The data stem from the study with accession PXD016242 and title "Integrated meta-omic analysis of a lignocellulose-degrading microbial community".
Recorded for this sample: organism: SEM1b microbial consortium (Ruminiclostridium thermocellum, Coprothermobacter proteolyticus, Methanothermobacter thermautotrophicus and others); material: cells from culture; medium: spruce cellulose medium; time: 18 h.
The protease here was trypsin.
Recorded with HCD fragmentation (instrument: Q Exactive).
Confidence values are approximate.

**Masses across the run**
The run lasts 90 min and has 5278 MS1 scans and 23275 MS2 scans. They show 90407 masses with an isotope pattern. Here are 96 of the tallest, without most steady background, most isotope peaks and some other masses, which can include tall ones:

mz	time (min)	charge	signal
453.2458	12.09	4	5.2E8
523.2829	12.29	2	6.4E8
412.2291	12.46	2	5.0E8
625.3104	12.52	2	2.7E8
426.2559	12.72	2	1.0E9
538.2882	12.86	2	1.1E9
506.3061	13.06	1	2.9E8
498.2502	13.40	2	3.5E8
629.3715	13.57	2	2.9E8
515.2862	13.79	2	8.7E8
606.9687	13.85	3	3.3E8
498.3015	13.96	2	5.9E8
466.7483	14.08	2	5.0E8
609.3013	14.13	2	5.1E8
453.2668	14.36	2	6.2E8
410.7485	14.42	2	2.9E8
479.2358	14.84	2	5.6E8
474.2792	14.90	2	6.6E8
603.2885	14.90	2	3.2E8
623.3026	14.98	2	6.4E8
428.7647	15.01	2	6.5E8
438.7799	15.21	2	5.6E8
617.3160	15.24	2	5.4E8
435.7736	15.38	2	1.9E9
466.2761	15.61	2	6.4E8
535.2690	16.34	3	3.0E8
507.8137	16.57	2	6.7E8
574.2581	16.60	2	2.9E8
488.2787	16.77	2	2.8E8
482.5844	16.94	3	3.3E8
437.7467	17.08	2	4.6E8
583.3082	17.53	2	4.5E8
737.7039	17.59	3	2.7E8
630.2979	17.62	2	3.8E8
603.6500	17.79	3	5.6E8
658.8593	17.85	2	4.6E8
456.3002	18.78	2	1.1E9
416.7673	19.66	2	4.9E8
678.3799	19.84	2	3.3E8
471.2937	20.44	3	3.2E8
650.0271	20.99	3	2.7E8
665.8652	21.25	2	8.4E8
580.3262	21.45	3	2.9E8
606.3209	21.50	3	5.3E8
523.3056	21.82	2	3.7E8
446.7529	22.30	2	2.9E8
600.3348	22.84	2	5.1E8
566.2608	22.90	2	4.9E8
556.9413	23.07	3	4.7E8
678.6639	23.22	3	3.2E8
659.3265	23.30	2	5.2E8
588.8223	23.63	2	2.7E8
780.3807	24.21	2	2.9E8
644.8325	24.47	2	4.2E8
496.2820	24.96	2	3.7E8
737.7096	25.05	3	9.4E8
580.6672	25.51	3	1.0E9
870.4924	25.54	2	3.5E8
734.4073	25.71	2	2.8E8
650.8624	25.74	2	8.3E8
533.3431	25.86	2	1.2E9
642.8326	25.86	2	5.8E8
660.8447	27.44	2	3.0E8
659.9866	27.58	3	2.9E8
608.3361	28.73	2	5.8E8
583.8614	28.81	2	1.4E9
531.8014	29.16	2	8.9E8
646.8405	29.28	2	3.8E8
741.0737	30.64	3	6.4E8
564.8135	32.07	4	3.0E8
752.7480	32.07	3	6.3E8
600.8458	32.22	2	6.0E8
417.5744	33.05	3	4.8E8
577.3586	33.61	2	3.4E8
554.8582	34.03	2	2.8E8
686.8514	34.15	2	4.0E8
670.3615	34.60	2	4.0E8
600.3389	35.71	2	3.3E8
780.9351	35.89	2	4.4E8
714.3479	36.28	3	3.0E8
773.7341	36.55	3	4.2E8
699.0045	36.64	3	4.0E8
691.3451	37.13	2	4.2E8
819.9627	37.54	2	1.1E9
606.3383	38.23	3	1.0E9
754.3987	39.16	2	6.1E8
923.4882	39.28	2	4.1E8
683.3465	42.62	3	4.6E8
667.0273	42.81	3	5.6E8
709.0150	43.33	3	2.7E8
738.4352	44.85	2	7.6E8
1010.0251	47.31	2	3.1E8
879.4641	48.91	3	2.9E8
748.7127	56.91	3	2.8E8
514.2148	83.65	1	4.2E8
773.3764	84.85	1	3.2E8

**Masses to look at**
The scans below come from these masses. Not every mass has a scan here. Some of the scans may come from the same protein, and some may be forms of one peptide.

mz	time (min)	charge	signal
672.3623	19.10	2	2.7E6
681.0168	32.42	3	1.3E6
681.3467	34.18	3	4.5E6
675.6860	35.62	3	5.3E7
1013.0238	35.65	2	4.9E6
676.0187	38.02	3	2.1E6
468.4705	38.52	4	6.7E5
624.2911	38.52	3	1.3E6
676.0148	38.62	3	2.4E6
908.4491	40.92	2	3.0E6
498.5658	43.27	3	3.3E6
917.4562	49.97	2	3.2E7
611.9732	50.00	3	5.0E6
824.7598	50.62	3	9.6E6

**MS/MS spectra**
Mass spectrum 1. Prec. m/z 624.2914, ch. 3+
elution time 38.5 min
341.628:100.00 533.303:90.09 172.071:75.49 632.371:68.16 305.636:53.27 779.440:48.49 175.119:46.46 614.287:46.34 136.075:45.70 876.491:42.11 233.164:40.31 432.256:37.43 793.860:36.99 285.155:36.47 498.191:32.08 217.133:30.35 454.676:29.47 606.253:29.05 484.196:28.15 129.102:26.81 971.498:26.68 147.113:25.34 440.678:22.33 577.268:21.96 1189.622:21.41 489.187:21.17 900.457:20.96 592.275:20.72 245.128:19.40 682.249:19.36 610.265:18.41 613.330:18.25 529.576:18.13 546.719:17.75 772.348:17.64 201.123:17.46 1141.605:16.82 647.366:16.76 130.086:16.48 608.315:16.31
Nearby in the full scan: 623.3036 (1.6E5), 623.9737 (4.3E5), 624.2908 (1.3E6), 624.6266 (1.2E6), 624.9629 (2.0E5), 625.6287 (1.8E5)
Candidate sequences:
#1 NGIPFDPESPFVTSGIR + a calcium ion in place of two protons (+37.947 Da) (site open) (prob. 90%)
Source protein: Serine hydroxymethyltransferase (glyA, A3DEB1, Acetivibrio thermocellus)
Assignments: b2 172.071 | y1 175.119 | b3 285.155 | y4 432.256 | y14^3 529.576 | y5 533.303 | y6 632.371 | b6 682.249 | y7 779.440 | y14^2 793.860 | y8 876.491 | y11 1189.622

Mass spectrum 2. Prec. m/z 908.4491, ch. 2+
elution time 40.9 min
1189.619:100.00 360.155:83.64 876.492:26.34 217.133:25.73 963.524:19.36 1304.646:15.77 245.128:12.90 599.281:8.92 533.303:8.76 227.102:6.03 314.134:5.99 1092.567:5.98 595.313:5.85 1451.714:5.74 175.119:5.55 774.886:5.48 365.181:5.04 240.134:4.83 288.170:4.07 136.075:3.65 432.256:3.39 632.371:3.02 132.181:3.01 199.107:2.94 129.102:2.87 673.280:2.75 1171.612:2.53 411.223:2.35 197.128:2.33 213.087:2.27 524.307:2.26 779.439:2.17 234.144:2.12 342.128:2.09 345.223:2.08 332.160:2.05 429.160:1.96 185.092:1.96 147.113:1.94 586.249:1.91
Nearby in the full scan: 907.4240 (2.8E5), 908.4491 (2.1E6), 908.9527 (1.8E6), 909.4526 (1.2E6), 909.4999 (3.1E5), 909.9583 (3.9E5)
Compared with scan 1, this peptide measures about 54.97 Da lighter. Shared peaks include scan 1's y1, y4, y5, y6, y7, y8 and y11.
Candidate sequences:
#1 N(-17.03)GIPFDPESPFVTSGIR (prob. 70%)
#2 anything else (prob. 30%)
Source protein: Serine hydroxymethyltransferase (glyA, A3DEB1, Acetivibrio thermocellus), if the peptide is right
Assignments: y1 175.119 | int. SP 185.092 | int. PE-28 199.107 | int. DP 213.087 | int. PF-28 217.133 | int. PE 227.102 | a3 240.134 | int. PF 245.128 | int. PES 314.134 | int. SPF 332.160 | int. DPE 342.128 | y3 345.223 | int. PFD 360.155 | b4 365.181 | int. DPES 429.160 | y4 432.256 | y5 533.303 | int. PFDPE 586.249 | y11^2 595.313 | y6 632.371 | int. PFDPES 673.280 | y14^2 774.886 | y7 779.439 | y8 876.492 | y9 963.524 | y10 1092.567 | y11-18 1171.612 | y11 1189.619 | y12 1304.646 | y13 1451.714

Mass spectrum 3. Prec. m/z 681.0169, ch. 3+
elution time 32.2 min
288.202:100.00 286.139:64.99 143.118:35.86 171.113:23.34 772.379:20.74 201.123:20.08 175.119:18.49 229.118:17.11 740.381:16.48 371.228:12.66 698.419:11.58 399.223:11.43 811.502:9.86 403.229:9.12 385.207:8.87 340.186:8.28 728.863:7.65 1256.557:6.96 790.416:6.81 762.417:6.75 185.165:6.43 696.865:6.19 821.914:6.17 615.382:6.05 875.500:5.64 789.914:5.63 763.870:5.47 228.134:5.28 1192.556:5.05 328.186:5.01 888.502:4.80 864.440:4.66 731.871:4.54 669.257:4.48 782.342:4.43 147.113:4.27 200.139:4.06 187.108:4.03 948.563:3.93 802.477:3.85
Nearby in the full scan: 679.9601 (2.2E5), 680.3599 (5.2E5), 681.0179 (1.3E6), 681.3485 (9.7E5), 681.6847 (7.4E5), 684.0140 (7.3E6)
Candidate sequences:
#1 GIDLVSGGTDNHLM(+15.99)LVDLR (prob. 99%)
Source protein: Serine hydroxymethyltransferase (glyA, A3DEB1, Acetivibrio thermocellus)
Assignments: a2 143.118 | b2 171.113 | y1 175.119 | int. VS 187.108 | int. ID-28 201.123 | int. ID 229.118 | b3 286.139 | y2 288.202 | int. DLV 328.186 | a4 371.228 | b4 399.223 | y3 403.229 | y5 615.382 | y13-64^2 696.865 | y6-64 698.419 | y13^2 728.863 | y14-64^2 740.381 | y6 762.417 | y14-17^2 763.870 | y14^2 772.379 | y15-64^2 789.914 | y15-64^2 13C 790.416 | y7-64 811.502 | y15^2 821.914 | y7 875.500 | y8-64 948.563

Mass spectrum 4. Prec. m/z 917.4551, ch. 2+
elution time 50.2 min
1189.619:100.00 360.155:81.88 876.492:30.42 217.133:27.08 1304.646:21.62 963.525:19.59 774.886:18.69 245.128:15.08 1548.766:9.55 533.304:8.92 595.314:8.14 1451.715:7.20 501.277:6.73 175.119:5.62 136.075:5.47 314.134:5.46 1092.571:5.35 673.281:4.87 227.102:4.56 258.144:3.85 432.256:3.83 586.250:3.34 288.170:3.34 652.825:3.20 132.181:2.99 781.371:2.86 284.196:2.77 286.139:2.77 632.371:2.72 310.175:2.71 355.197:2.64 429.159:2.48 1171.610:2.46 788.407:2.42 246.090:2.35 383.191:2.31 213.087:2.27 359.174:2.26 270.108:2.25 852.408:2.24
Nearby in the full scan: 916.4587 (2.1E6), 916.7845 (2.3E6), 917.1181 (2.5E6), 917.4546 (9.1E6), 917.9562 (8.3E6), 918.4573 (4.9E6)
Against scan 1, the neutral mass is about 36.96 Da lighter. The peaks in common include that scan's y1, y4, y5, y6, y8 and y11.
Candidate sequences:
#1 N(+0.98)GIPFDPESPFVTSGIR (prob. 95%)
Source protein: Serine hydroxymethyltransferase (glyA, A3DEB1, Acetivibrio thermocellus)
Assignments: y1 175.119 | int. DP 213.087 | int. PF-28 217.133 | int. PE 227.102 | int. PF 245.128 | a3 258.144 | b3 286.139 | int. PES 314.134 | a4 355.197 | int. PFD 360.155 | b4 383.191 | int. DPES 429.159 | y4 432.256 | y5 533.304 | int. PFDPE 586.250 | y11^2 595.314 | y6 632.371 | y12^2 652.825 | int. PFDPES 673.281 | y14^2 774.886 | y8 876.492 | y9 963.525 | y10 1092.571 | y11-18 1171.610 | y11 1189.619 | y12 1304.646 | y13 1451.715 | y14 1548.766

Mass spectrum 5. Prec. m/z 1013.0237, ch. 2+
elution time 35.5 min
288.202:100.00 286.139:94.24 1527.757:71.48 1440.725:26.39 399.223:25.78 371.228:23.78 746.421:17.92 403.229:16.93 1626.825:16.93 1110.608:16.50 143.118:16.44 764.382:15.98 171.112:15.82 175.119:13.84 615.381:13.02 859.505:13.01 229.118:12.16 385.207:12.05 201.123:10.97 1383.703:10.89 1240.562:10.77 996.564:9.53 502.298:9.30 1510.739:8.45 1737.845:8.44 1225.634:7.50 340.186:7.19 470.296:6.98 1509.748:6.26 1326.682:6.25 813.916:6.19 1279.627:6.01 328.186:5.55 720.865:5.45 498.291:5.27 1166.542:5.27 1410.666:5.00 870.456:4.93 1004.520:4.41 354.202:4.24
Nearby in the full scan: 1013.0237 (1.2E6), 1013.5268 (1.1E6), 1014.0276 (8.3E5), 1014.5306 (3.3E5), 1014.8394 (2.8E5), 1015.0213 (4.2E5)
Relative to scan 3, this peptide measures about 16.00 Da lighter. Shared peaks include scan 3's b2, b3, b4, y1, y2, y3 and y5. Shifted by that mass, divided by the ion's charge: scan 3's y6 to 746.421, y7 to 859.505, y13^2 to 720.865, y14^2 to 764.382, y15^2 to 813.916.
Candidate sequences:
#1 GIDLVSGGTDNHLMLVDLR (prob. 99%)
Source protein: Serine hydroxymethyltransferase (glyA, A3DEB1, Acetivibrio thermocellus)
Assignments: a2 143.118 | b2 171.112 | y1 175.119 | int. ID-28 201.123 | int. ID 229.118 | b3 286.139 | y2 288.202 | int. DLV 328.186 | a4 371.228 | b4 399.223 | y3 403.229 | a5 470.296 | b5 498.291 | y4 502.298 | y5 615.381 | y13^2 720.865 | y6 746.421 | y14^2 764.382 | y15^2 813.916 | y7 859.505 | y16^2 870.456 | y8 996.564 | parent-17^2 1004.520 | y9 1110.608 | b12 1166.542 | y10 1225.634 | b13 1279.627 | y11 1326.682 | y12 1383.703 | b14 1410.666 | y13 1440.725 | y14-18 1509.748 | y14-17 1510.739 | y14 1527.757 | y15 1626.825 | b17 1737.845

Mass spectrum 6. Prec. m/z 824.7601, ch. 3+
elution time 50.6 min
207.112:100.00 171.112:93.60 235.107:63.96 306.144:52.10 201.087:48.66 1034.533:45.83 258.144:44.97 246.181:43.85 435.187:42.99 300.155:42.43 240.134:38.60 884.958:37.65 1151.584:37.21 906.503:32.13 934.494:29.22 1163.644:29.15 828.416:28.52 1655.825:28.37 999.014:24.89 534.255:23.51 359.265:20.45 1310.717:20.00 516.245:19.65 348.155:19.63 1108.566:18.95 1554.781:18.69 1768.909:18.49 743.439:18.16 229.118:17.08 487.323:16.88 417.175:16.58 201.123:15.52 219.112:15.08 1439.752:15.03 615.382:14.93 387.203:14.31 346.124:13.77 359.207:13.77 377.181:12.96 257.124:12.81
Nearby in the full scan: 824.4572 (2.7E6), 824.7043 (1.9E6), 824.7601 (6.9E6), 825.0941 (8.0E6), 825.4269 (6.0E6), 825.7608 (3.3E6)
Candidate sequences:
#1 AVSFAEVLTDEFKQ(+0.98)YQQQIVK (prob. 99%)
Source protein: Serine hydroxymethyltransferase (glyA, A3DEB1, Acetivibrio thermocellus)
Assignments: b2 171.112 | int. AE 201.087 | int. EV-28 201.123 | int. SF-28 207.112 | int. FA 219.112 | int. EV 229.118 | int. SF 235.107 | b3-18 240.134 | y2 246.181 | int. QQ 257.124 | b3 258.144 | int. AEV 300.155 | int. SFA 306.144 | int. TDE 346.124 | int. FAE 348.155 | y3 359.265 | b4-18 387.203 | int. SFAE 435.187 | y4 487.323 | int. EFKQ(+0.98) 534.255 | y5 615.382 | y6 743.439 | y13^2 828.416 | y14^2 884.958 | y7 906.503 | y15^2 934.494 | y16^2 999.014 | y17^2 1034.533 | y19^2 1151.584 | y9 1163.644 | y10 1310.717 | y11 1439.752 | y12 1554.781 | y13 1655.825 | y14 1768.909

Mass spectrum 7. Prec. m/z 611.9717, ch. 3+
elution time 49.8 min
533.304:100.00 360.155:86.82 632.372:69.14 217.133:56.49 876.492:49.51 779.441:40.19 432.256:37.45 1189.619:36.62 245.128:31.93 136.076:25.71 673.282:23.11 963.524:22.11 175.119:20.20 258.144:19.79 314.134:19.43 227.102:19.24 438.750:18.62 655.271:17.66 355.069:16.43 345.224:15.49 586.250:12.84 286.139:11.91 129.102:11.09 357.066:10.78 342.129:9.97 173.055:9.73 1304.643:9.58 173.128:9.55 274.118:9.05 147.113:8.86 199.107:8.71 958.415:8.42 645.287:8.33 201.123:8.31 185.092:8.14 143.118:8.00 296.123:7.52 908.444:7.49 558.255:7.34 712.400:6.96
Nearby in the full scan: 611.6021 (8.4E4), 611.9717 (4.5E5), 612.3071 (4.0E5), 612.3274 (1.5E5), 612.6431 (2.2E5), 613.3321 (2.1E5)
Same neutral mass as scan 4, in a different charge state and at about the same time. Shared peaks include scan 4's y1, y4, y5, y6, y8, y9, y11 and y12.
Candidate sequences:
#1 N(+0.98)GIPFDPESPFVTSGIR (prob. 95%)
Source protein: Serine hydroxymethyltransferase (glyA, A3DEB1, Acetivibrio thermocellus)
Assignments: b2 173.055 | int. VT-28 173.128 | y1 175.119 | int. SP 185.092 | int. PE-28 199.107 | int. VT 201.123 | int. PF-28 217.133 | int. PE 227.102 | int. PF 245.128 | a3 258.144 | b3 286.139 | int. PES-18 296.123 | int. PES 314.134 | int. DPE 342.129 | y3 345.224 | int. PFD 360.155 | y4 432.256 | y8^2 438.750 | y5 533.304 | int. PESPF 558.255 | int. PFDPE 586.250 | y6 632.372 | b6 645.287 | int. PFDPES 673.282 | y7 779.441 | y8 876.492 | b9 958.415 | y9 963.524 | y11 1189.619 | y12 1304.643

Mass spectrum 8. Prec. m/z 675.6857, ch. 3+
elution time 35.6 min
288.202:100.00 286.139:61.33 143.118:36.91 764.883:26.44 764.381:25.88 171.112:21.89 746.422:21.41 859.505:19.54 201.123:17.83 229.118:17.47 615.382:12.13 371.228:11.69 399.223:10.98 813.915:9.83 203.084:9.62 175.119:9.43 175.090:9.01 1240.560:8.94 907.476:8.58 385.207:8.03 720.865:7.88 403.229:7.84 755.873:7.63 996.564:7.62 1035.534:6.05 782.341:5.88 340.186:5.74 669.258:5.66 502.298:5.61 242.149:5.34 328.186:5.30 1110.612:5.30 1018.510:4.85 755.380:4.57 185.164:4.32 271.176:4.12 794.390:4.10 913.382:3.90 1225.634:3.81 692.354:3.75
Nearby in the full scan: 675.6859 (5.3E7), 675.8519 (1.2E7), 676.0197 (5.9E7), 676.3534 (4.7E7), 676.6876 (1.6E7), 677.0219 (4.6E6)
The same neutral mass as scan 5, in a different charge state and at about the same time. Recurring here: that scan's y6, y7, y8, y9, y10, y13^2, y14^2 and y15^2.
Candidate sequences:
#1 GIDLVSGGTDNHLMLVDLR (prob. 99%)
Source protein: Serine hydroxymethyltransferase (glyA, A3DEB1, Acetivibrio thermocellus)
Assignments: a2 143.118 | b2 171.112 | y1 175.119 | int. ID-28 201.123 | int. ID 229.118 | y2-17 271.176 | b3 286.139 | y2 288.202 | int. DLV 328.186 | a4 371.228 | b4 399.223 | y3 403.229 | y4 502.298 | y5 615.382 | y12^2 692.354 | y13^2 720.865 | y6 746.422 | y14-18^2 755.380 | y14-17^2 755.873 | y14^2 764.381 | y14^2 13C 764.883 | y15^2 813.915 | y7 859.505 | y8 996.564 | y9 1110.612 | y10 1225.634

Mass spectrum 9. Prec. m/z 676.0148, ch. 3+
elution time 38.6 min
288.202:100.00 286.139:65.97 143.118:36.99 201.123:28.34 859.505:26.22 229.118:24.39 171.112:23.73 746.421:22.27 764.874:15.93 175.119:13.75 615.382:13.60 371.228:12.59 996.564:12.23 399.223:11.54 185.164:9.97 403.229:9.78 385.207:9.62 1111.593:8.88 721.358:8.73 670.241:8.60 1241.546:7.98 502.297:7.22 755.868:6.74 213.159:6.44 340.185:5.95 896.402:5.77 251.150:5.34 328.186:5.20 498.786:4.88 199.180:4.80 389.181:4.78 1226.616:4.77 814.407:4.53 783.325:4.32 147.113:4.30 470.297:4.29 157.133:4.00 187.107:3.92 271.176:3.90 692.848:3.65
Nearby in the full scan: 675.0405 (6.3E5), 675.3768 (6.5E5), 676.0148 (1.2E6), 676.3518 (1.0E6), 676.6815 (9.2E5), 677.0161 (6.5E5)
Relative to scan 8, this peptide measures about 0.99 Da heavier. The peaks in common include that scan's y1, y2, y3, y4, y5, y6, y7 and y8. Shifted by that mass, divided by the ion's charge: scan 8's y9 to 1111.593, y10 to 1226.616, y12^2 to 692.848, y13^2 to 721.358, y14^2 to 764.874.
Candidate sequences:
#1 GIDLVSGGTDN(+0.98)HLMLVDLR (prob. 99%)
Source protein: Serine hydroxymethyltransferase (glyA, A3DEB1, Acetivibrio thermocellus)
Assignments: a2 143.118 | b2 171.112 | y1 175.119 | int. LV-28 185.164 | int. VS 187.107 | int. ID-28 201.123 | int. LV 213.159 | int. ID 229.118 | int. HL 251.150 | y2-17 271.176 | b3 286.139 | y2 288.202 | int. DLV 328.186 | a4 371.228 | b4 399.223 | y3 403.229 | y8^2 498.786 | y4 502.297 | y5 615.382 | y12^2 692.848 | y13^2 721.358 | y6 746.421 | y14-18^2 755.868 | y14^2 764.874 | y15^2 814.407 | y7 859.505 | y8 996.564 | y9 1111.593 | y10 1226.616

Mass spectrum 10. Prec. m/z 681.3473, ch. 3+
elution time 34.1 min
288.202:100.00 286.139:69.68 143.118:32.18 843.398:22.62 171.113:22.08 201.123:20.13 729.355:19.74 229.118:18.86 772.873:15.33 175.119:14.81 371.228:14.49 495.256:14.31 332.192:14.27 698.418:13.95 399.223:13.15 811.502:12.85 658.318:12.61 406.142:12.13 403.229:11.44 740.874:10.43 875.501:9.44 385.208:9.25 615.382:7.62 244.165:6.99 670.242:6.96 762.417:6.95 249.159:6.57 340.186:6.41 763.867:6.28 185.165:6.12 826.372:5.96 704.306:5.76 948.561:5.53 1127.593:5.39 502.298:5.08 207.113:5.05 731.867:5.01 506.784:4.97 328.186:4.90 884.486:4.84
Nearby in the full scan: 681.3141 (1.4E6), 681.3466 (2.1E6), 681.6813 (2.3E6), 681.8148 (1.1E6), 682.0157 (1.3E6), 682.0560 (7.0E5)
Against scan 3, the neutral mass is about 0.99 Da heavier. The peaks in common include that scan's b3, b4, y1, y2, y3, y5, y6 and y7. Moved by the same mass, divided by the ion's charge: scan 3's y13^2 to 729.355, y14^2 to 772.873.
Candidate sequences:
#1 GIDLVSGGTDN(+0.98)HLM(+15.99)LVDLR (prob. 98%)
Source protein: Serine hydroxymethyltransferase (glyA, A3DEB1, Acetivibrio thermocellus)
Assignments: a2 143.118 | b2 171.113 | y1 175.119 | int. ID-28 201.123 | int. ID 229.118 | b3 286.139 | y2 288.202 | int. DLV 328.186 | a4 371.228 | b4 399.223 | y3 403.229 | y4 502.298 | y8^2 506.784 | y5 615.382 | y6-64 698.418 | y13^2 729.355 | y14-64^2 740.874 | y6 762.417 | y14-18^2 763.867 | y14^2 772.873 | y7-64 811.502 | y7 875.501 | y8-64 948.561 | y9 1127.593

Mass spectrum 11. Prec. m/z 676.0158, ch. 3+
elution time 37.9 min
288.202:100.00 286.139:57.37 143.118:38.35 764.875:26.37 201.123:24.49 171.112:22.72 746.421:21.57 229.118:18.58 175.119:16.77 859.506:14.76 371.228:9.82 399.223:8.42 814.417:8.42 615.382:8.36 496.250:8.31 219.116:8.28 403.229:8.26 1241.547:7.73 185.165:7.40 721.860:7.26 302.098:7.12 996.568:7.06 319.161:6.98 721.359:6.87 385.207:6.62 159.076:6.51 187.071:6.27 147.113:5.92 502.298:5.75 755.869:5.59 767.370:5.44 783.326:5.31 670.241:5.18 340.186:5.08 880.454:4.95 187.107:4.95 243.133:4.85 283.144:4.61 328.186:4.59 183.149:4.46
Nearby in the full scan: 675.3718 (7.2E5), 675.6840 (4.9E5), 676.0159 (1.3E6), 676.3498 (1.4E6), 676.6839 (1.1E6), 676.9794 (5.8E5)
The same precursor as scan 9. Recurring here: that scan's y3, y4, y5, y6, y7, y8, y13^2 and y14^2.
Candidate sequences:
#1 GIDLVSGGTDN(+0.98)HLMLVDLR (prob. 90%)
Source protein: Serine hydroxymethyltransferase (glyA, A3DEB1, Acetivibrio thermocellus)
Assignments: a2 143.118 | int. GT 159.076 | b2 171.112 | y1 175.119 | int. VS 187.107 | int. ID-28 201.123 | int. ID 229.118 | b3 286.139 | y2 288.202 | int. DLV 328.186 | a4 371.228 | b4 399.223 | y3 403.229 | y4 502.298 | y5 615.382 | y13^2 721.359 | y13^2 13C 721.860 | y6 746.421 | y14-18^2 755.869 | y14^2 764.875 | y7 859.506 | y8 996.568

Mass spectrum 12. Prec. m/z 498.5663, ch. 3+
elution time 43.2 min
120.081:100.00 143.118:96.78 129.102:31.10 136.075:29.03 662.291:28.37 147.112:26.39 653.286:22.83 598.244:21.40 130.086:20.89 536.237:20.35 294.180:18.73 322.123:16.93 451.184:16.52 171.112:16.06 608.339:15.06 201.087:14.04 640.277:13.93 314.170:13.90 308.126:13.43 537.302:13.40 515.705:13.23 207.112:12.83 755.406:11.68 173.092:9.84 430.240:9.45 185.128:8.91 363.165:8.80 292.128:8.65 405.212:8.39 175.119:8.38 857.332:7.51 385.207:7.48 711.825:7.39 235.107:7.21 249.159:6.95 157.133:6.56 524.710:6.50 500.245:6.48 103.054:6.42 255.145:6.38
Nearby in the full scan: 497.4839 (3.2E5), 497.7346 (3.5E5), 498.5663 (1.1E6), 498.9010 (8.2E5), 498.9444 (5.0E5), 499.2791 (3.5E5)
Candidate sequences:
#1 AVSFAEVLTDEFK, carrying a calcium ion in place of two protons (+37.947 Da) at an undetermined site (prob. 40%)
#2 anything else (prob. 60%)
Source protein: Serine hydroxymethyltransferase (glyA, A3DEB1, Acetivibrio thermocellus), if the peptide is right
Assignments: imm. F 120.081 | y1-18 129.102 | y1-17 130.086 | a2 143.118 | y1 147.112 | b2 171.112 | int. SF-28 207.112 | int. SF 235.107 | y2 294.180 | b4 405.212 | int. AE(+37.95)VL 451.184 | y9-18^2 536.237 | y11-18^2 653.286 | y11^2 662.291 | y12^2 711.825

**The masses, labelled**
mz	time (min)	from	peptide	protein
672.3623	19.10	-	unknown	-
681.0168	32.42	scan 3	GIDLVSGGTDNHLM(+15.99)LVDLR	glyA
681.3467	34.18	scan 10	GIDLVSGGTDN(+0.98)HLM(+15.99)LVDLR	glyA
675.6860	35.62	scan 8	GIDLVSGGTDNHLMLVDLR	glyA
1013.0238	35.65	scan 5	GIDLVSGGTDNHLMLVDLR	glyA
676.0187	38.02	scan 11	GIDLVSGGTDN(+0.98)HLMLVDLR	glyA
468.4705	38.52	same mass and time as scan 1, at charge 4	NGIPFDPESPFVTSGIR plus a calcium ion in place of two protons (+37.947 Da), site not determined	glyA
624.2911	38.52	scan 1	NGIPFDPESPFVTSGIR plus a calcium ion in place of two protons (+37.947 Da), site not determined	glyA
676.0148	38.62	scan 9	GIDLVSGGTDN(+0.98)HLMLVDLR	glyA
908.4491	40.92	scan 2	N(-17.03)GIPFDPESPFVTSGIR (uncertain)	glyA, if the peptide is right
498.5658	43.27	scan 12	AVSFAEVLTDEFK plus a calcium ion in place of two protons (+37.947 Da), site not determined (only a guess)	glyA, if the peptide is right
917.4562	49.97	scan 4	N(+0.98)GIPFDPESPFVTSGIR	glyA
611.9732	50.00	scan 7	N(+0.98)GIPFDPESPFVTSGIR	glyA
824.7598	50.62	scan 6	AVSFAEVLTDEFKQ(+0.98)YQQQIVK	glyA

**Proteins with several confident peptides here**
- Scans 1, 3, 4, 5, 6, 7, 8, 9, 10 and 11: 3 peptides of Serine hydroxymethyltransferase (glyA, A3DEB1, Acetivibrio thermocellus). These scans cover residues 270-290, 303-321 and 344-360 of its 412 residues. Scans 2 and 12 may belong here too.